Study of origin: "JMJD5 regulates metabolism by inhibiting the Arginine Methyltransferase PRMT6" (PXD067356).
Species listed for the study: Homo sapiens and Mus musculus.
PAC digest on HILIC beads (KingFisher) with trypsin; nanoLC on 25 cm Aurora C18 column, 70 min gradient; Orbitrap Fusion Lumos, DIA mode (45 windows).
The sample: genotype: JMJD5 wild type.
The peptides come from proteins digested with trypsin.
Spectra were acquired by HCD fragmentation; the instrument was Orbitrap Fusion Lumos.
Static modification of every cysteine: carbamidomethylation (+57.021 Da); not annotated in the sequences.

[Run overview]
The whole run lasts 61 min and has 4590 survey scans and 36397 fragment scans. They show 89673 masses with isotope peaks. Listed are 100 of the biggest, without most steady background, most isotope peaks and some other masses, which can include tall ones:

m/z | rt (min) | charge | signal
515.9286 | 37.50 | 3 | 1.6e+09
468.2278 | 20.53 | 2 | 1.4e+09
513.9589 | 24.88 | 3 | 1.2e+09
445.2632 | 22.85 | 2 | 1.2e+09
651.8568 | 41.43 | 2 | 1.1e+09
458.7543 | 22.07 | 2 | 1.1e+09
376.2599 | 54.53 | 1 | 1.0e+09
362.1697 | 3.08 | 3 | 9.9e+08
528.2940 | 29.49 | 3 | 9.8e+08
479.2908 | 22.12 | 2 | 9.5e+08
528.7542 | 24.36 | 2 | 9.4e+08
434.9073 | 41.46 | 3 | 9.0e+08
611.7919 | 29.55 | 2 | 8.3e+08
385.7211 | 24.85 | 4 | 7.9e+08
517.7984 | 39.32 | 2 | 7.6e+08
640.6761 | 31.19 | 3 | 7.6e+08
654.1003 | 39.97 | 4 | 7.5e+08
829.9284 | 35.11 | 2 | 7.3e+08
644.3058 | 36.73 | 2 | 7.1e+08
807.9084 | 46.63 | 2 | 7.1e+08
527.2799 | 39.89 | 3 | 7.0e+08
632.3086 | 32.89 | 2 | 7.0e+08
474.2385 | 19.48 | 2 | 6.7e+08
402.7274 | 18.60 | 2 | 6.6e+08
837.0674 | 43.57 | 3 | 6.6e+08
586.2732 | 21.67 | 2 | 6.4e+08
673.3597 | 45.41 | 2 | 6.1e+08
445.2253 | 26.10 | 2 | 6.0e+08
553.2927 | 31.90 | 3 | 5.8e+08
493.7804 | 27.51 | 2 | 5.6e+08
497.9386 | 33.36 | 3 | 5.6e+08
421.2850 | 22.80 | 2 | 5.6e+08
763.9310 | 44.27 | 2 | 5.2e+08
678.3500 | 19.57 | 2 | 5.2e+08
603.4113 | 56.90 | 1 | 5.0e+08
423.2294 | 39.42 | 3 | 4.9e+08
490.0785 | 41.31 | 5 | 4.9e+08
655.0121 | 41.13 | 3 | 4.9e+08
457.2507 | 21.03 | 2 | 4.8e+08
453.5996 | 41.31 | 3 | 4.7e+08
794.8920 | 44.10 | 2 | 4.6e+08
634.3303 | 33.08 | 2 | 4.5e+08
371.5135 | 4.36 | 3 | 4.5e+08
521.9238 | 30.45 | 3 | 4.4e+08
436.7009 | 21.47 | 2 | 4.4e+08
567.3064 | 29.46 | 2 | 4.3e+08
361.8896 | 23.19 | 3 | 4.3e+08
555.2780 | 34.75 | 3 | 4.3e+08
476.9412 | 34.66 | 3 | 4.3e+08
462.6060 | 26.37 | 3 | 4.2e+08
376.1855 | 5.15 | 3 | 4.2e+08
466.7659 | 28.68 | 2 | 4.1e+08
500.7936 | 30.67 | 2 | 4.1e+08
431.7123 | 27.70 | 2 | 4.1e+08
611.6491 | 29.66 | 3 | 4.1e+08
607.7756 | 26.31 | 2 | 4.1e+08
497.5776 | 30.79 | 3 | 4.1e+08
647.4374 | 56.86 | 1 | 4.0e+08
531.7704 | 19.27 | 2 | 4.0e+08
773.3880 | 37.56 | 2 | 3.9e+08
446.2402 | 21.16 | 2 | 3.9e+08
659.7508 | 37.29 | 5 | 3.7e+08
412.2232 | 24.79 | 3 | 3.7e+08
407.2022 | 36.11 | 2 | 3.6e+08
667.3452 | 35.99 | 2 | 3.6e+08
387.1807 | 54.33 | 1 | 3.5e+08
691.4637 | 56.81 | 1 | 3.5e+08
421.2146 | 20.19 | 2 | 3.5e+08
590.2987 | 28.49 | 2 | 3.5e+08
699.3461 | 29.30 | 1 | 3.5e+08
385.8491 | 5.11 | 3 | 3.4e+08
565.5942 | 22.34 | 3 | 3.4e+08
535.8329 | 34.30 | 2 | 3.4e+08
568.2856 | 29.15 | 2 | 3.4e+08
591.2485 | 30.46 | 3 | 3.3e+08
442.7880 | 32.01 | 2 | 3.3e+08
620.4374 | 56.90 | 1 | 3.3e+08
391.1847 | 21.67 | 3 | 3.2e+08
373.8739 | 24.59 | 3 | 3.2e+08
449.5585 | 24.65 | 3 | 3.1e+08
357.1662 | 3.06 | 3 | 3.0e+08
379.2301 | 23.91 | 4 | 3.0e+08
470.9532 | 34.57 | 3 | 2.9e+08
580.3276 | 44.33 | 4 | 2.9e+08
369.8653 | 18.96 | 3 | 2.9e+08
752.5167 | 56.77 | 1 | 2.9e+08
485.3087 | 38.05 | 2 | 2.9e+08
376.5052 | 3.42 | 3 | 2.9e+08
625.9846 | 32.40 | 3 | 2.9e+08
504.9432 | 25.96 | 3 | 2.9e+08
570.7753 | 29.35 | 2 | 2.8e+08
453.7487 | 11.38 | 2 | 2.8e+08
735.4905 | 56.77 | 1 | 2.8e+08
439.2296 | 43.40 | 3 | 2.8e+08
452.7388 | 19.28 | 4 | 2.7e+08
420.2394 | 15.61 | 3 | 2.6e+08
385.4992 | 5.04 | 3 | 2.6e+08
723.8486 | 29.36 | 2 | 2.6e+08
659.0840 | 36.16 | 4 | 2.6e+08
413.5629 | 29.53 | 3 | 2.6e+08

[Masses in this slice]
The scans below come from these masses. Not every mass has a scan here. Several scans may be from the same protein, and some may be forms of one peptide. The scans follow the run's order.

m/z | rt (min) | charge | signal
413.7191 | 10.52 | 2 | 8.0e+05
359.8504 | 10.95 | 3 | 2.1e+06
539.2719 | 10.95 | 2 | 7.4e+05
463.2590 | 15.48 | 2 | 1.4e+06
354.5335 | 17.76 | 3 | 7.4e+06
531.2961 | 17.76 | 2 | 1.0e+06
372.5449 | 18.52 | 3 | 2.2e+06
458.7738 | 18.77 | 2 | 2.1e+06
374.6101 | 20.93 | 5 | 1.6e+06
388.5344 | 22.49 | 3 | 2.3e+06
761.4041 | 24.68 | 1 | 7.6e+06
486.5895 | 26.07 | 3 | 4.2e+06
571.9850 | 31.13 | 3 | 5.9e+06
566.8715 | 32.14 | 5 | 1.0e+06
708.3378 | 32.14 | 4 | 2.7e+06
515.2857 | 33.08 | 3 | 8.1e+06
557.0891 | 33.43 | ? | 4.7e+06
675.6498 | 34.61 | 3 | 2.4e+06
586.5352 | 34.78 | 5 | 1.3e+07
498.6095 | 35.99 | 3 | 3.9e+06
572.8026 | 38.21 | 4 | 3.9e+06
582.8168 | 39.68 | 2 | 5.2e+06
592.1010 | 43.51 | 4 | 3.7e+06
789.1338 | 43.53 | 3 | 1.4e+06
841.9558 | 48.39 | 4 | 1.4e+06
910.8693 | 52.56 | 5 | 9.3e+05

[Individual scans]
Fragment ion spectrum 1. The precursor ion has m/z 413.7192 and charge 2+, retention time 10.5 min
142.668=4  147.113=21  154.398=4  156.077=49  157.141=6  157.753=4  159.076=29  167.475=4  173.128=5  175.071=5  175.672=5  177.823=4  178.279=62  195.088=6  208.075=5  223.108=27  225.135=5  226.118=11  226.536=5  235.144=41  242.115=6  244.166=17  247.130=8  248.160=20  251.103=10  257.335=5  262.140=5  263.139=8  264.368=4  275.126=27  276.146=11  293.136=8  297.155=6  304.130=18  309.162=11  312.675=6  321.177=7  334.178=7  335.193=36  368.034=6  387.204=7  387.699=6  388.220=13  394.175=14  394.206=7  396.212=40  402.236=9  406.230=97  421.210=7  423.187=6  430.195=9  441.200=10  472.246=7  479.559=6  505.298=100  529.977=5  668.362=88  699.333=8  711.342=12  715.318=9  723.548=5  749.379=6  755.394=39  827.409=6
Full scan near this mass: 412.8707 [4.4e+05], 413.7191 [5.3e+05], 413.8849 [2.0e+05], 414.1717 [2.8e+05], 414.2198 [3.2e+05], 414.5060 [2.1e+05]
Labelled peaks: 147.113 (y1+) | 159.076 (b2+) | 223.108 (int SY-CO) | 235.144 (int YV-CO) | 248.160 (y2+) | 251.103 (int SY) | 263.139 (int YV) | 304.130 (b3-H2O+) | 334.178 (int YVA) | 335.193 (y3+) | 388.220 (y4-H2O+) | 406.230 (y4+) | 421.210 (b4+) | 505.298 (y5+) | 668.362 (y6+) | 755.394 (y7+)
Best hit: ASYVASTK 99%
Source protein: Catenin alpha-1 (CTNNA1, P35221) (or a close relative)

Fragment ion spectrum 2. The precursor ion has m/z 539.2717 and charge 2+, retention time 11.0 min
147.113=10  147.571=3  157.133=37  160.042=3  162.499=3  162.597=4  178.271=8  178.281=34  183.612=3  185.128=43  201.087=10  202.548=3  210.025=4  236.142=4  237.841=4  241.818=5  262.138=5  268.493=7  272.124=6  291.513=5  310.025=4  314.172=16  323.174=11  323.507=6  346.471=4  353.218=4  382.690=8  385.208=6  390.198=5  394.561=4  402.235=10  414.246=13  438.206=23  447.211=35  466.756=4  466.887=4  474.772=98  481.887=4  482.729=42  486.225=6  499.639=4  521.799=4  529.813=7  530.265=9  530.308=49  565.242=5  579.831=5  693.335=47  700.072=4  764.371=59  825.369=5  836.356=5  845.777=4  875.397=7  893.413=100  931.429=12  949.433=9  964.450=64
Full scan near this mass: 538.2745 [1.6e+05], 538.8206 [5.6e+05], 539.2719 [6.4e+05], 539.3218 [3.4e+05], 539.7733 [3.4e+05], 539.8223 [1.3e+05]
Labelled peaks: 147.113 (y1+) | 157.133 (a2+) | 185.128 (b2+) | 201.087 (int AE) | 262.138 (y2+) | 272.124 (int AEA) | 314.172 (b3+) | 382.690 (y7++) | 385.208 (b4+) | 438.206 (y8-H2O++) | 447.211 (y8++) | 482.729 (y9++) | 530.265 (prec-H2O++) | 693.335 (y6+) | 764.371 (y7+) | 875.397 (y8-H2O+) | 893.413 (y8+) | 931.429 (b9+) | 964.450 (y9+)
Best hit: IAEAGSRMDK 99%
Source protein: Catenin alpha-1 (CTNNA1, P35221) (or a close relative)

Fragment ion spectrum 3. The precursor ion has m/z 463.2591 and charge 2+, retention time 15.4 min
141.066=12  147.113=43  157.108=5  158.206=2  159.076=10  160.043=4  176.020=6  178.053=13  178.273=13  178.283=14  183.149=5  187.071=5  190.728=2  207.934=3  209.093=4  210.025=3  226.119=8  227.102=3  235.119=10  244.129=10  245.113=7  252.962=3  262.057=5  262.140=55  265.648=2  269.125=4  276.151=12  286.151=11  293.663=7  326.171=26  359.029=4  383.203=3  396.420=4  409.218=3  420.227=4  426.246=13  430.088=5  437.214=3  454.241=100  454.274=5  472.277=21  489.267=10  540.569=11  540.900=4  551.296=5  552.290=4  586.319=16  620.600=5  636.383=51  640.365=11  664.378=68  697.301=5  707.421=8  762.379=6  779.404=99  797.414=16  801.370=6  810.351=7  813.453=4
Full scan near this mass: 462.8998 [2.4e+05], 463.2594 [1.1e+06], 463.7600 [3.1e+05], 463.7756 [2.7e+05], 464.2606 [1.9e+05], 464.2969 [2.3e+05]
Labelled peaks: 147.113 (y1+) | 209.093 (int EP-H2O) | 227.102 (int EP) | 244.129 (y2-H2O+) | 245.113 (y2-NH3+) | 262.140 (y2+) | 269.125 (b2-NH3+) | 276.151 (b5++) | 286.151 (b2+) | 326.171 (int PLD) | 383.203 (b3+) | 426.246 (a4+) | 437.214 (b4-NH3+) | 454.241 (b4+) | 472.277 (y4+) | 551.296 (b5+) | 636.383 (a6+) | 640.365 (y6+) | 664.378 (b6+) | 762.379 (b7-NH3+) | 779.404 (b7+)
Best hit: REPAPLDK 99%
Source protein: Genetic suppressor element 1 (GSE1, Q14687)

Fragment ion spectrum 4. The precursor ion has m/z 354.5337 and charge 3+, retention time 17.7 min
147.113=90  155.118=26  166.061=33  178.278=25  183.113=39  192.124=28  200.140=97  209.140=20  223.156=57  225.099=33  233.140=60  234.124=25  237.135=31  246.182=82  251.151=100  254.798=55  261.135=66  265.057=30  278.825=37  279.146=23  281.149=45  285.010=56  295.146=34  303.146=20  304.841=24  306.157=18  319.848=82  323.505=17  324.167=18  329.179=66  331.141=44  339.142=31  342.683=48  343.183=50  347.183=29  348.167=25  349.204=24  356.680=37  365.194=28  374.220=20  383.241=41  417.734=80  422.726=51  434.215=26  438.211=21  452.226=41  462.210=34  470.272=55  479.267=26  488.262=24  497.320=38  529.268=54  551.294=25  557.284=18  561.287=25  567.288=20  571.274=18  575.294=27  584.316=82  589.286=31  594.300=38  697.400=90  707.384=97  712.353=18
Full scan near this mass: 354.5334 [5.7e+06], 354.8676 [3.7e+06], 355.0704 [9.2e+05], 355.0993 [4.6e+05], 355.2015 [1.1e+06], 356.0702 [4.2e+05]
Labelled peaks: 147.113 (y1+) | 192.124 (y3++) | 200.140 (a2+) | 233.140 (y6+++) | 246.182 (y2+) | 278.825 (y7+++) | 306.157 (int SHV-H2O) | 324.167 (int SHV) | 339.142 (int NSH) | 347.183 (b3-H2O+) | 348.167 (b3-NH3+) | 349.204 (y6++) | 365.194 (b3+) | 383.241 (y3+) | 417.734 (y7++) | 438.211 (int NSHV) | 452.226 (int HLNS) | 470.272 (y4+) | 567.288 (y5-NH3+) | 575.294 (b5-NH3+) | 584.316 (y5+) | 697.400 (y6+)
Best hit: NLHLNSHVK 99%
Source protein: 5-taurinomethyluridine-[tRNA] synthase subunit MTO1, mitochondrial (MTO1, Q9Y2Z2)

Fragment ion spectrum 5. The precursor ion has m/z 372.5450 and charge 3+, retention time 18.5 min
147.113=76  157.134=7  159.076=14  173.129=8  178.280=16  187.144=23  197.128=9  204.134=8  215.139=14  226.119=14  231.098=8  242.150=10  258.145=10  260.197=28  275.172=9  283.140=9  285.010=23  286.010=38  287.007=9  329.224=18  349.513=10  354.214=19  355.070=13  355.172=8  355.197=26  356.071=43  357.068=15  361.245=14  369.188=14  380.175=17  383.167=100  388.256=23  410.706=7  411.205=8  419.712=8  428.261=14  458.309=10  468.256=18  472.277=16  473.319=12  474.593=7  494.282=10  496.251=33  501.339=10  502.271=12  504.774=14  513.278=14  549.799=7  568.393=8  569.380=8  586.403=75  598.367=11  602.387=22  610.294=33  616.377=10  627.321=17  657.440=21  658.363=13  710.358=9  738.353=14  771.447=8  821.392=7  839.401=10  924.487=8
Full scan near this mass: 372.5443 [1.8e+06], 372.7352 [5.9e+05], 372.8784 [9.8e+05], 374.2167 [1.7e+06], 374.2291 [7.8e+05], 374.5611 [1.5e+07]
Labelled peaks: 147.113 (y1+) | 260.197 (y2+) | 361.245 (y3+) | 369.188 (b6-H2O++) | 383.167 (b3-NH3+) | 419.712 (b7-H2O++) | 428.261 (y7-NH3++) | 472.277 (y4-NH3+) | 494.282 (y8++) | 496.251 (b4-NH3+) | 513.278 (b4+) | 610.294 (b5-NH3+) | 627.321 (b5+) | 738.353 (b6-NH3+) | 839.401 (b7-NH3+)
Best hit: QDRLNQTLK 75%; or QDRINQTIK 25%
Source protein: Heat shock 70 kDa protein 4L (HSPA4L, O95757)

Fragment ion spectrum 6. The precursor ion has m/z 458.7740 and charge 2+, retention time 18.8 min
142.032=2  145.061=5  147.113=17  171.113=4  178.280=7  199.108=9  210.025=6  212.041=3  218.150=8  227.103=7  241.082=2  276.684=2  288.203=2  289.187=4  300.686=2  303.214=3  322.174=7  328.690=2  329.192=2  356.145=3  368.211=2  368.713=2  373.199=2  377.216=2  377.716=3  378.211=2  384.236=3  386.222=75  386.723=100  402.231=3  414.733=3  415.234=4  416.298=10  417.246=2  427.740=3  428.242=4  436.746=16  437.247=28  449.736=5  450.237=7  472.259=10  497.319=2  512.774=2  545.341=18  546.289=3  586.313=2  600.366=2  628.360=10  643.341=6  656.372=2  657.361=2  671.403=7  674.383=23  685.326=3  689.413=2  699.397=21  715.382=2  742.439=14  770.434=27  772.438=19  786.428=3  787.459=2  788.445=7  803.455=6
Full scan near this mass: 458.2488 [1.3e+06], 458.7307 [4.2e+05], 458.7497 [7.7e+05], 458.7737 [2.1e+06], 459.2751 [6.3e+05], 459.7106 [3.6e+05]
Labelled peaks: 147.113 (y1+) | 218.150 (y2+) | 289.187 (y3+) | 384.236 (b3+) | 402.231 (y7++) | 497.319 (b4+) | 600.366 (a5+) | 628.360 (b5+) | 671.403 (a6+) | 689.413 (y6+) | 699.397 (b6+) | 742.439 (a7+) | 770.434 (b7+) | 786.428 (y7-NH3+) | 803.455 (y7+)
Best hit: INRLMAAK 99%
Source protein: Pericentriolar material 1 protein (PCM1, Q15154)

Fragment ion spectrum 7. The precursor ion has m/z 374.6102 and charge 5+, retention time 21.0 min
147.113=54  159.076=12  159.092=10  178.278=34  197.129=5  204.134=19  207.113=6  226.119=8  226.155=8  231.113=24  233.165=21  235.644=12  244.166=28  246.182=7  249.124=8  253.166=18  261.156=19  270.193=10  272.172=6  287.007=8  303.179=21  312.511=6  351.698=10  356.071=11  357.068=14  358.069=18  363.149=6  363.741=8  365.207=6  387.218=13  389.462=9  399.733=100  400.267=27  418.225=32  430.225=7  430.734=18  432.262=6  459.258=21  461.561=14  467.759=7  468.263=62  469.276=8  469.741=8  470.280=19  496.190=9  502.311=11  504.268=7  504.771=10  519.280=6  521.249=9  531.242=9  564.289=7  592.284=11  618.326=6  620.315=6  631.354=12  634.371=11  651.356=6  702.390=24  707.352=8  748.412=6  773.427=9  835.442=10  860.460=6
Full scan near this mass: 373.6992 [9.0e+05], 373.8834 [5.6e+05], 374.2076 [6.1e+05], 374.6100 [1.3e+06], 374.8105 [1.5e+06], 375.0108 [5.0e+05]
Labelled peaks: 147.113 (y1+) | 226.155 (y2-H2O+) | 244.166 (y2+) | 312.511 (b8+++) | 399.733 (b7++) | 418.225 (y7++) | 459.258 (b8-H2O++) | 467.759 (y8++) | 468.263 (b8++) | 521.249 (int SNYR) | 634.371 (y5+) | 748.412 (y6+) | 835.442 (y7+)
Best hit: GRTIRVDHVSNYRAPK 90%
Source protein: RNA-binding motif protein, X-linked 2 (RBMX2, Q9Y388)

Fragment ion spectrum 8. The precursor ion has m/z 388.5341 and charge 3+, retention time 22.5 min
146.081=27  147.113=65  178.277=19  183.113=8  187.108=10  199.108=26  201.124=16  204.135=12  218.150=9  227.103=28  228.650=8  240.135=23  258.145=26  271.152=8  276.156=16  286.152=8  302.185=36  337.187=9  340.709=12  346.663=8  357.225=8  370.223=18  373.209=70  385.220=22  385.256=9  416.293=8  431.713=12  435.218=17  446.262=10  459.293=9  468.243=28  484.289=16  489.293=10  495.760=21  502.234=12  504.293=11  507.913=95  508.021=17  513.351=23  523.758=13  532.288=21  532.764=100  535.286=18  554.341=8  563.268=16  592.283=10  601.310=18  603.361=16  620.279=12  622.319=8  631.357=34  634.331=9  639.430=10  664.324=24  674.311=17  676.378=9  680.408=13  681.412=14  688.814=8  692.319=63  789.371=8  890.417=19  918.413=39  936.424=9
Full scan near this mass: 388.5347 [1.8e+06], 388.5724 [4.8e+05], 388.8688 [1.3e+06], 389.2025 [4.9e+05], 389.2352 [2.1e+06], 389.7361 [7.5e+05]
Labelled peaks: 147.113 (y1+) | 187.108 (y3++) | 201.124 (a2+) | 258.145 (y2-H2O+) | 276.156 (y2+) | 357.225 (a3+) | 373.209 (y3+) | 385.220 (b3+) | 468.243 (y7++) | 484.289 (b4+) | 523.758 (y8-H2O++) | 532.288 (int ERVF) | 532.764 (y8++) | 603.361 (a5+) | 631.357 (b5+)
Best hit: VERVFCPEK 99%
Source protein: Genetic suppressor element 1 (GSE1, Q14687)

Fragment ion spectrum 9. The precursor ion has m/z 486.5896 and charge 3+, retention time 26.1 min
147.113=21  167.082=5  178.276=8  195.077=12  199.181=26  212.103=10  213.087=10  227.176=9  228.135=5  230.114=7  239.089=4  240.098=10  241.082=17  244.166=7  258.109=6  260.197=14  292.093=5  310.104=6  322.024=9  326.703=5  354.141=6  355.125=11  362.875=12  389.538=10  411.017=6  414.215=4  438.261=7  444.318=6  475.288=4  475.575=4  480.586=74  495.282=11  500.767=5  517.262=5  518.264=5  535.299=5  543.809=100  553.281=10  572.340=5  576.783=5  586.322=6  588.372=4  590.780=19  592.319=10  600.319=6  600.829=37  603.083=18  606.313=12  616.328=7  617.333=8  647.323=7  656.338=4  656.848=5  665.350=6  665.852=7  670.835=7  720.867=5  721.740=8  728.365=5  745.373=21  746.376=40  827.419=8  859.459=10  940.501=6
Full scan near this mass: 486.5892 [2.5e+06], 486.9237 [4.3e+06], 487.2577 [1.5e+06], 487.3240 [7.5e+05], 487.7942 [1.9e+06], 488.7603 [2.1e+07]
Labelled peaks: 147.113 (y1+) | 212.103 (int NP) | 230.114 (a2+) | 240.098 (b2-H2O+) | 241.082 (b2-NH3+) | 258.109 (b2+) | 260.197 (y2+) | 354.141 (b3-H2O+) | 355.125 (b3-NH3+) | 362.875 (y9+++) | 438.261 (y7++) | 475.288 (y4+) | 480.586 (prec-H2O+++) | 495.282 (y8++) | 535.299 (y9-NH3++) | 543.809 (y9++) | 588.372 (y5+) | 590.780 (b10-H2O++) | 592.319 (y10-NH3++) | 600.829 (y10++) | 647.323 (b11-H2O++) | 665.350 (y11++) | 665.852 (y11++ iso1)
Best hit: QENPNMRLSQLK 99%
Source protein: Coiled-coil domain-containing protein 124 (CCDC124, Q96CT7)

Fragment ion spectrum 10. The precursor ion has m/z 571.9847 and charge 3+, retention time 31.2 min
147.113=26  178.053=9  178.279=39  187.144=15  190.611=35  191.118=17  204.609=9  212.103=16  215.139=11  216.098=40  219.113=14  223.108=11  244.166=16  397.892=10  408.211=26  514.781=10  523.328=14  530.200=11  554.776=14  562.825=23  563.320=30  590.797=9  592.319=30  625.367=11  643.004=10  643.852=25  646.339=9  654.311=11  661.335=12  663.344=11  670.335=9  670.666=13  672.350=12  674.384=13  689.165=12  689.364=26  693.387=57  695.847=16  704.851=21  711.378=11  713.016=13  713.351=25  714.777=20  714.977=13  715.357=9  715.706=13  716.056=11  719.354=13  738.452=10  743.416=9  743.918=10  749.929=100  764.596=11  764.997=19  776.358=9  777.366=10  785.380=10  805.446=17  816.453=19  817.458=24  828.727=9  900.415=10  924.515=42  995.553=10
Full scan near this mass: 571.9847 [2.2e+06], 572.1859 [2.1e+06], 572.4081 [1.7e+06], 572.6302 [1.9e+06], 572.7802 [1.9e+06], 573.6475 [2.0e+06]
Labelled peaks: 147.113 (y1+) | 216.098 (b2+) | 643.852 (y11++) | 693.387 (y12++) | 749.929 (y13++) | 805.446 (y14-NH3++)
Best hit: SQIVTNVRNTIHGFK 90%
Source protein: Heat shock 70 kDa protein 4L (HSPA4L, O95757)

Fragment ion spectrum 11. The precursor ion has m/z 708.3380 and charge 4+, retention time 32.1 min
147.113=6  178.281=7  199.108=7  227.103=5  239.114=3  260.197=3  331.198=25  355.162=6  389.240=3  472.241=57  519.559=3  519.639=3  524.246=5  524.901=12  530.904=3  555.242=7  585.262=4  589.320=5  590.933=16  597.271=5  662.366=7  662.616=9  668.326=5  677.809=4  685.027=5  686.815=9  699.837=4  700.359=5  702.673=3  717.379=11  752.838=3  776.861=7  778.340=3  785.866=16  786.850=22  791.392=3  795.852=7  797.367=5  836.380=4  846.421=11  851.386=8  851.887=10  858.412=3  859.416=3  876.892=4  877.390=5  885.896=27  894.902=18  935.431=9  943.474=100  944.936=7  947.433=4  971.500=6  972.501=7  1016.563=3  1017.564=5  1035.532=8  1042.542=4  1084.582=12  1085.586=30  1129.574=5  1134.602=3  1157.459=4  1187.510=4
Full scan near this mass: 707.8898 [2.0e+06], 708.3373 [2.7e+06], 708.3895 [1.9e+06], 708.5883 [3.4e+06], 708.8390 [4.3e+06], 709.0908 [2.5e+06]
Labelled peaks: 147.113 (y1+) | 199.108 (b2+) | 227.103 (int PE) | 239.114 (int HT) | 355.162 (int PEQ) | 389.240 (y3+) | 472.241 (y8++) | 524.246 (b13+++) | 555.242 (int PEQAE) | 589.320 (y5+) | 668.326 (int PEQAEL) | 717.379 (y6+) | 776.861 (b13-H2O++) | 785.866 (b13++) | 846.421 (y7+) | 851.386 (b14++) | 851.887 (b14++ iso1) | 876.892 (y15-NH3++) | 877.390 (y15-NH3++ iso1) | 885.896 (b15-H2O++) | 894.902 (b15++) | 935.431 (b16-H2O++) | 943.474 (y8+) | 1042.542 (y9+) | 1129.574 (y10+)
Best hit: TPHTFPHSRYMSQMSVPEQAELEK 90%
Source protein: Pericentriolar material 1 protein (PCM1, Q15154)

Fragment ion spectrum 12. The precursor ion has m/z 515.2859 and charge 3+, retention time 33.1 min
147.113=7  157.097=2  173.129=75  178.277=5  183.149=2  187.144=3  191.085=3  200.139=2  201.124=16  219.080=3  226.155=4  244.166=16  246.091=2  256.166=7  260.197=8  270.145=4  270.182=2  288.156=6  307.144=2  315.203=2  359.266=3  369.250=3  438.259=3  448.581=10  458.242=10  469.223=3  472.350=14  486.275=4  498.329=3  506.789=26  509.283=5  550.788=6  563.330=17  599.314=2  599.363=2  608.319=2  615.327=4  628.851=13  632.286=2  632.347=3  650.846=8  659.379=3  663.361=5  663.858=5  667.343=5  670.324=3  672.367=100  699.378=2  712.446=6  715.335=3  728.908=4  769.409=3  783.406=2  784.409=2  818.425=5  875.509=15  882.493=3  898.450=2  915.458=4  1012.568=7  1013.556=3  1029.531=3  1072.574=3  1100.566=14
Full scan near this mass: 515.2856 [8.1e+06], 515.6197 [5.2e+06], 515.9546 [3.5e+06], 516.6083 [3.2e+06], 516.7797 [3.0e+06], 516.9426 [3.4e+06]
Labelled peaks: 147.113 (y1+) | 173.129 (a2+) | 191.085 (int SM-CO) | 201.124 (b2+) | 219.080 (int SM) | 226.155 (y2-H2O+) | 244.166 (y2+) | 270.145 (b3-H2O+) | 288.156 (b3+) | 315.203 (y3+) | 438.259 (y8++) | 448.581 (y12+++) | 469.223 (int SMLH) | 486.275 (y13+++) | 506.789 (y9++) | 509.283 (prec-H2O+++) | 563.330 (y10++) | 599.363 (y6+) | 615.327 (b11++) | 628.851 (y11++) | 650.846 (b12++) | 663.361 (y12-H2O++) | 663.858 (y12-NH3++) | 672.367 (y12++) | 699.378 (b13++) | 712.446 (y7+) | 728.908 (y13++) | 875.509 (y8+) | 1012.568 (y9+)
Best hit: SLSMLHYIRGAAPK 70%; or SLSMLHYLRGAAPK 30%
Source protein: Genetic suppressor element 1 (GSE1, Q14687)

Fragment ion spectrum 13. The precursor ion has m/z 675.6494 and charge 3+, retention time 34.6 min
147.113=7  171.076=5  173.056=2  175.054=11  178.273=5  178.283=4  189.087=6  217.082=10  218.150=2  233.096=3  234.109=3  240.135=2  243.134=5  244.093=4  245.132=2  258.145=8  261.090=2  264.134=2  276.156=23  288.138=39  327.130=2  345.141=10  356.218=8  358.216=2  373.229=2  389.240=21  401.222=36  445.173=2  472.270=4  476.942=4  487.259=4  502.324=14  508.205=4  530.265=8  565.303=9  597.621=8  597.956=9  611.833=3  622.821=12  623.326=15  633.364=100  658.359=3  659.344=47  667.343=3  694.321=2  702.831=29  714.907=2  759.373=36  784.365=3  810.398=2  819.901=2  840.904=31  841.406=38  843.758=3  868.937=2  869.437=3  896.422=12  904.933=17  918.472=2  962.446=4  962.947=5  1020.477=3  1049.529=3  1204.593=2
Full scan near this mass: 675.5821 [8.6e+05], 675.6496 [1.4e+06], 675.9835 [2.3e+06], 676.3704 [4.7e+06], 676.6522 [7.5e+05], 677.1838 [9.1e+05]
Labelled peaks: 189.087 (a2+) | 217.082 (b2+) | 243.134 (y2-H2O+) | 327.130 (b3-H2O+) | 345.141 (b3+) | 472.270 (y7++) | 508.205 (b4+) | 565.303 (y9++) | 622.821 (y10++) | 623.326 (y10++ iso1) | 694.321 (y11-NH3++) | 702.831 (y11++) | 759.373 (y12++) | 840.904 (y13++) | 841.406 (y13++ iso1) | 896.422 (y14-NH3++) | 904.933 (y14++) | 962.446 (y15++) | 962.947 (y15++ iso1)
Best hit: TDQYLCDADRLQEREL 99%
Source protein: 5-taurinomethyluridine-[tRNA] synthase subunit MTO1, mitochondrial (MTO1, Q9Y2Z2)

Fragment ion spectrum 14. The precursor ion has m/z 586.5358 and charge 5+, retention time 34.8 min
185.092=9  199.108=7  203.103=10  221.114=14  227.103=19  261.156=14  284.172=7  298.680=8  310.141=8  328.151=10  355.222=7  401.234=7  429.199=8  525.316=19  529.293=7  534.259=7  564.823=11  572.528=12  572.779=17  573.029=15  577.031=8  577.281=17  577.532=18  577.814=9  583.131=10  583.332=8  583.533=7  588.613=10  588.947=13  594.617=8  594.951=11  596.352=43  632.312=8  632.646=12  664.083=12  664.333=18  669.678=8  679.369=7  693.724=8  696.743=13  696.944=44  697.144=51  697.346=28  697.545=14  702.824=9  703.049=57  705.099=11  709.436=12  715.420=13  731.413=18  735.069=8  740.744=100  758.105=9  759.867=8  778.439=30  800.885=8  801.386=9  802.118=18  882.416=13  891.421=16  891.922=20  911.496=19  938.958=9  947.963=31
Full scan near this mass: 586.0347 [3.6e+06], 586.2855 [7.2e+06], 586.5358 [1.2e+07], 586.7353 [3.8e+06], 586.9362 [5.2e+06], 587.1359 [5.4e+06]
Labelled peaks: 284.172 (y2+) | 298.680 (y5++) | 355.222 (y6++) | 401.234 (b3+) | 525.316 (y4+) | 529.293 (b4+) | 583.131 (prec-NH3^5) | 583.332 (prec-NH3^5 iso1) | 583.533 (prec-NH3^5 iso2) | 596.352 (y5+) | 679.369 (b17+++) | 703.049 (b18+++) | 709.436 (y6+) | 715.420 (y19+++) | 740.744 (b19+++) | 758.105 (y20+++) | 778.439 (b20+++) | 802.118 (b21+++)
Best hit: RMLQQQEQLRALQGRQAALLALQHK 90%
Source protein: Pericentriolar material 1 protein (PCM1, Q15154)

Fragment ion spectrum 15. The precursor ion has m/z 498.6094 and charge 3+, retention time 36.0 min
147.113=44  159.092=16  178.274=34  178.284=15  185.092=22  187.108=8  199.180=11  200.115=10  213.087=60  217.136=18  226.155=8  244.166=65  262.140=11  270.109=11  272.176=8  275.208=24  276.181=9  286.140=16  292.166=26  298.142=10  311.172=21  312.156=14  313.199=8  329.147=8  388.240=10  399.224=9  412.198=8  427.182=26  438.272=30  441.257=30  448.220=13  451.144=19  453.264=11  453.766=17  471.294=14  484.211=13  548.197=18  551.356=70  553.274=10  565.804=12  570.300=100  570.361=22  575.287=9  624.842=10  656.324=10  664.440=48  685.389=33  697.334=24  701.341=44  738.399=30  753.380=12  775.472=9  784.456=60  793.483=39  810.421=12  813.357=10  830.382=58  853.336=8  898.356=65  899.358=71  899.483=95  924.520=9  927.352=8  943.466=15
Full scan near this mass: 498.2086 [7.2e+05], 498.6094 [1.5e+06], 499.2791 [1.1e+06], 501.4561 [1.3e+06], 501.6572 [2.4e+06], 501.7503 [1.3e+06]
Labelled peaks: nothing assigned
Best hit: unknown

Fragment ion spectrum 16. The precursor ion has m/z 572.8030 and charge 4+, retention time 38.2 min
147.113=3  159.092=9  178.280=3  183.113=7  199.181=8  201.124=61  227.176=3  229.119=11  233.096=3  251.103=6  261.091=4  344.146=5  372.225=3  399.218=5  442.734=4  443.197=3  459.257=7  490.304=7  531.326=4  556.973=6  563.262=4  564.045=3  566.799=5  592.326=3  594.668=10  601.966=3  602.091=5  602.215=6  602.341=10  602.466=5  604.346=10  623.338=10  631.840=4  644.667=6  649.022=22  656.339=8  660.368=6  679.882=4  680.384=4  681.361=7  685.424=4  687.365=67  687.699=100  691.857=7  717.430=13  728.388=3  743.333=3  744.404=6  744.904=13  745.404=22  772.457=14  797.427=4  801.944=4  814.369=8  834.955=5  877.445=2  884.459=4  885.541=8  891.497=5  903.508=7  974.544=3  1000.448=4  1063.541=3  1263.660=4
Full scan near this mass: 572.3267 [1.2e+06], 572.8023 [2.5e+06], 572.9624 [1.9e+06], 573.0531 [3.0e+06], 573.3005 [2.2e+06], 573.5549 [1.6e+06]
Labelled peaks: 147.113 (y1+) | 201.124 (a2+) | 229.119 (b2+) | 344.146 (b3+) | 399.218 (y6++) | 442.734 (y7++) | 531.326 (y4+) | 556.973 (y14+++) | 592.326 (y10++) | 594.668 (y15+++) | 649.022 (y16+++) | 660.368 (y5+) | 687.365 (y17+++) | 687.699 (y17+++ iso1) | 797.427 (y6+) | 834.955 (y14++) | 884.459 (y7+) | 891.497 (y15++)
Best hit: DLDYLTIRDVSLSHEVREK 99%
Source protein: 5-taurinomethyluridine-[tRNA] synthase subunit MTO1, mitochondrial (MTO1, Q9Y2Z2)
Probable second peptide in the scan: EMISLLSPQK, 2+, precursor 573.31. Ions: 261.091 (b2+) | 372.225 (y3+) | 459.257 (y4+) | 685.424 (y6+) | 772.457 (y7+) | 885.541 (y8+)

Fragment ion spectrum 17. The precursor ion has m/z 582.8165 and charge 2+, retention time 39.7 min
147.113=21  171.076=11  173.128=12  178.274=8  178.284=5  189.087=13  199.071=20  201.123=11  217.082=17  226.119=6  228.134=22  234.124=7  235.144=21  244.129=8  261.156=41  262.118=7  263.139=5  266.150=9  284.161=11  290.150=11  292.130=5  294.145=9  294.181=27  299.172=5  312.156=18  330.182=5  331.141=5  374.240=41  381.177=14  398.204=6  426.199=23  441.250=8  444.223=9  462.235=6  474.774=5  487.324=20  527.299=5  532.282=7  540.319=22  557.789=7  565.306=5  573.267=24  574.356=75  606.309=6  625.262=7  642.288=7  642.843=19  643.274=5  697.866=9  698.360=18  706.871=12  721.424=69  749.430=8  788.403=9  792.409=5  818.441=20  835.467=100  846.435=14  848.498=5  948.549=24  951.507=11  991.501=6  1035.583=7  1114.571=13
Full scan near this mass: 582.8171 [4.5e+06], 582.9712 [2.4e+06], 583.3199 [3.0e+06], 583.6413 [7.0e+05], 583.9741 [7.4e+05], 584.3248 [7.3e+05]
Labelled peaks: 147.113 (y1+) | 173.128 (int SI-CO) | 189.087 (a2+) | 199.071 (b2-H2O+) | 201.123 (int SI) | 217.082 (b2+) | 228.134 (int IN) | 234.124 (int NF-CO) | 244.129 (y2-NH3+) | 261.156 (y2+) | 262.118 (int NF) | 312.156 (b3-H2O+) | 374.240 (y3+) | 426.199 (b4-H2O+) | 462.235 (int SINF) | 474.774 (y8++) | 487.324 (y4+) | 573.267 (b5-H2O+) | 574.356 (y5+) | 721.424 (y6+) | 818.441 (y7-NH3+) | 835.467 (y7+) | 948.549 (y8+) | 1035.583 (y9+)
Best hit: ESINFSILNK 99%
Source protein: 5-taurinomethyluridine-[tRNA] synthase subunit MTO1, mitochondrial (MTO1, Q9Y2Z2)

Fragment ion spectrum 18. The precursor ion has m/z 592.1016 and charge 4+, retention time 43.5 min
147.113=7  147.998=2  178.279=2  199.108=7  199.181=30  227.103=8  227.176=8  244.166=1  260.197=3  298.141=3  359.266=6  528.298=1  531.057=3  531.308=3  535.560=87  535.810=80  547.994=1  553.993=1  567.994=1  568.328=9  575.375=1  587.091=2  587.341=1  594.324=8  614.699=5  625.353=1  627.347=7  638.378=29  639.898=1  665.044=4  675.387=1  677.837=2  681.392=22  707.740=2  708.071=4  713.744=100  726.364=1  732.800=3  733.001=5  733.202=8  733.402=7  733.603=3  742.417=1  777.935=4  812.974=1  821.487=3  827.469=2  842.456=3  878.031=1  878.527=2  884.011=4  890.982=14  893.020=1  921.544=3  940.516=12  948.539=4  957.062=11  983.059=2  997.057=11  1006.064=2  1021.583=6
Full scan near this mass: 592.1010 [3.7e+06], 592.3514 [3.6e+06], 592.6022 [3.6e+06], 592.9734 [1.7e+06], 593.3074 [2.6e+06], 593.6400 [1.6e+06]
Labelled peaks: 147.113 (y1+) | 199.108 (int PE-CO) | 199.181 (a2+) | 227.103 (int PE) | 227.176 (b2+) | 260.197 (y2+) | 298.141 (int PEA) | 359.266 (y3+) | 535.560 (y20++++) | 535.810 (y20++++ iso1) | 547.994 (y15+++) | 614.699 (y17+++) | 638.378 (y18+++) | 681.392 (y19+++) | 713.744 (y20+++) | 812.974 (y15-NH3++) | 821.487 (y15++) | 878.031 (y16++) | 878.527 (y16++ iso1) | 921.544 (y17++) | 957.062 (y18++) | 1021.583 (y19++)
Best hit: LIPEASISTSRSLPVRALDVLK 90%
Source protein: 5-taurinomethyluridine-[tRNA] synthase subunit MTO1, mitochondrial (MTO1, Q9Y2Z2)

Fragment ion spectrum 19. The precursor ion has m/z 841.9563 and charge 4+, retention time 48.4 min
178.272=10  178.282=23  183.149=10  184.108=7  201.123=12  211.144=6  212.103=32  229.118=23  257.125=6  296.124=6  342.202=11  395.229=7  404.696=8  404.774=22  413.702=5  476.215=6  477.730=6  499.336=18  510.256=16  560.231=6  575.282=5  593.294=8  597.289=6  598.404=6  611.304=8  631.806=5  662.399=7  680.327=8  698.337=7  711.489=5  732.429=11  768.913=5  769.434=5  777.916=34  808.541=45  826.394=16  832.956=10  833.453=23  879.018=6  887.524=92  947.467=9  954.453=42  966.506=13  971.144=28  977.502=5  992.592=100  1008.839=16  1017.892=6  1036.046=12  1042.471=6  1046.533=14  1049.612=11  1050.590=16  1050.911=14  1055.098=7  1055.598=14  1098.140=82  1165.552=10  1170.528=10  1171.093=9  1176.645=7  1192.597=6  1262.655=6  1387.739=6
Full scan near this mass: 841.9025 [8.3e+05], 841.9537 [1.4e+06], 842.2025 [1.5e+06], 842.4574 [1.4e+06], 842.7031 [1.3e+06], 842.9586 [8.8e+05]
Labelled peaks: 183.149 (int PL-CO) | 184.108 (int PN-CO) | 201.123 (int TV) | 211.144 (int PL) | 212.103 (int PN) | 257.125 (int QQ) | 296.124 (b3-H2O+) | 395.229 (int PPTV) | 404.774 (y7++) | 499.336 (y4+) | 510.256 (int PPTVD) | 593.294 (b6-H2O+) | 597.289 (int PPTVDS) | 598.404 (y5+) | 611.304 (b6+) | 711.489 (y6+) | 732.429 (y19+++) | 808.541 (y7+) | 879.018 (y15-NH3++) | 887.524 (y15++) | 992.592 (y17++) | 1017.892 (y27+++) | 1036.046 (b19++) | 1042.471 (b10+) | 1049.612 (y18++) | 1098.140 (y19++) | 1170.528 (b11+)
Best hit: ESPPTVDSTQQPNPLPLRLPEMEPLVPRVK 90%
Source protein: Pericentriolar material 1 protein (PCM1, Q15154)

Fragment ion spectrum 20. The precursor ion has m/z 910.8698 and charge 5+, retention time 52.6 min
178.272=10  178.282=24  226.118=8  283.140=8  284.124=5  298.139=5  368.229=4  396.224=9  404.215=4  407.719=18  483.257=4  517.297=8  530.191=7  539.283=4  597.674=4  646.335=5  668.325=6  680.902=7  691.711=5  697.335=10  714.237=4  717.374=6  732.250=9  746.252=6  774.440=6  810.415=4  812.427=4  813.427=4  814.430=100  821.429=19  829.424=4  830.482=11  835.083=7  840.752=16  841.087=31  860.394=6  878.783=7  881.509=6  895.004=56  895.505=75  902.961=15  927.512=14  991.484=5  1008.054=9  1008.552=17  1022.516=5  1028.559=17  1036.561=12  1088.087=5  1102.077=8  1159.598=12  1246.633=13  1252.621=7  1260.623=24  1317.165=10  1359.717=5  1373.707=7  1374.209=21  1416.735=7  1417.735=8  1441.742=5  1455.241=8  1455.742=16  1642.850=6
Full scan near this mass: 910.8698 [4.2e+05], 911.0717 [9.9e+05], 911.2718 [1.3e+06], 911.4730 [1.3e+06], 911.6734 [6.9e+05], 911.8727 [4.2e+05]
Labelled peaks: 226.118 (int PQ) | 283.140 (int PQG) | 284.124 (int PEG) | 298.139 (int PAE) | 396.224 (int PQGL) | 404.215 (y3+) | 407.719 (y7++) | 483.257 (int PQGLS) | 517.297 (y4+) | 530.191 (int PEGMD) | 539.283 (int PAELQ) | 646.335 (y5+) | 668.325 (int PAELQE) | 680.902 (b11++) | 717.374 (y6+) | 812.427 (y15-H2O++) | 814.430 (y7+) | 821.429 (y15++) | 830.482 (b13++) | 840.752 (b21+++) | 841.087 (b21+++ iso1) | 895.004 (b14++) | 895.505 (b14++ iso1) | 902.961 (y16++) | 927.512 (y8+) | 1008.054 (b16++) | 1008.552 (b16++ iso1) | 1028.559 (y9+) | 1036.561 (b17++) | 1102.077 (b18++) | 1159.598 (y10+) | 1246.633 (y11+) | 1260.623 (b21++) | 1317.165 (b22++) | 1359.717 (y12+) | 1373.707 (b23++) | 1374.209 (b23++ iso1) | 1416.735 (y13+) | 1417.735 (y13+ iso1) | 1455.241 (b24++) | 1455.742 (b24++ iso1)
Best hit: VLRFPNRLHQVWLEPEGMDSDLIYPQGLSMTLPAELQEK 99%
Source protein: 5-taurinomethyluridine-[tRNA] synthase subunit MTO1, mitochondrial (MTO1, Q9Y2Z2)

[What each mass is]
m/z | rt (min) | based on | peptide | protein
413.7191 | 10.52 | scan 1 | ASYVASTK | CTNNA1 (or a close relative)
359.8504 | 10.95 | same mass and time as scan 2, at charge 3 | IAEAGSRMDK | CTNNA1 (or a close relative)
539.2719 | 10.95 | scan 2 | IAEAGSRMDK | CTNNA1 (or a close relative)
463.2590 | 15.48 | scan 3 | REPAPLDK | GSE1
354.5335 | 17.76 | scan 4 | NLHLNSHVK | MTO1
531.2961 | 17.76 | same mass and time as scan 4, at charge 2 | NLHLNSHVK | MTO1
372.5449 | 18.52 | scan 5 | QDRLNQTLK (I or L uncertain) | HSPA4L
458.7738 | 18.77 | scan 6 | INRLMAAK | PCM1
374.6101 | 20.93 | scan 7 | GRTIRVDHVSNYRAPK | RBMX2
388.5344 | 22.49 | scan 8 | VERVFCPEK | GSE1
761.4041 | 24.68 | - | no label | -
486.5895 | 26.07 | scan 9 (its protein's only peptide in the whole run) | QENPNMRLSQLK | CCDC124 (rests on one peptide)
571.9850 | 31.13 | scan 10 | SQIVTNVRNTIHGFK | HSPA4L
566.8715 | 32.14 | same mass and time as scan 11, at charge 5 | TPHTFPHSRYMSQMSVPEQAELEK | PCM1
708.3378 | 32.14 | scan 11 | TPHTFPHSRYMSQMSVPEQAELEK | PCM1
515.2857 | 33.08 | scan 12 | SLSMLHYIRGAAPK (I or L uncertain) | GSE1
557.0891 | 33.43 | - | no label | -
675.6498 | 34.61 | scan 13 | TDQYLCDADRLQEREL | MTO1
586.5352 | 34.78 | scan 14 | RMLQQQEQLRALQGRQAALLALQHK | PCM1
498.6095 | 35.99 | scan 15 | no label | -
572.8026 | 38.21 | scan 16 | DLDYLTIRDVSLSHEVREK | MTO1
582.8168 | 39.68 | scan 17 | ESINFSILNK | MTO1
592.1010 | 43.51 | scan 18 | LIPEASISTSRSLPVRALDVLK | MTO1
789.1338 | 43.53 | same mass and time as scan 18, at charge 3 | LIPEASISTSRSLPVRALDVLK | MTO1
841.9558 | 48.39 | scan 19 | ESPPTVDSTQQPNPLPLRLPEMEPLVPRVK | PCM1
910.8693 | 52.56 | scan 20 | VLRFPNRLHQVWLEPEGMDSDLIYPQGLSMTLPAELQEK | MTO1

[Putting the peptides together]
- Scans 1 and 2: 2 peptides of Catenin alpha-1 (CTNNA1, P35221). These scans cover residues 749-758 and 835-842 of its 906 residues. Each could also come from a close relative.
- Scans 3, 8 and 12: 3 peptides of Genetic suppressor element 1 (GSE1, Q14687). These scans cover residues 625-633, 641-648 and 985-998 of its 1217 residues.
- Scans 4, 13, 16, 17, 18 and 20: 6 peptides of 5-taurinomethyluridine-[tRNA] synthase subunit MTO1, mitochondrial (MTO1, Q9Y2Z2). These scans cover residues 246-255, 298-306, 322-360, 556-577, 638-656 and 702-717 of its 717 residues.
- Scans 5 and 10: 2 peptides of Heat shock 70 kDa protein 4L (HSPA4L, O95757). These scans cover residues 54-68 and 565-573 of its 839 residues.
- Scans 6, 11, 14 and 19: 4 peptides of Pericentriolar material 1 protein (PCM1, Q15154). These scans cover residues 79-102, 285-309, 659-666 and 1890-1919 of its 2024 residues.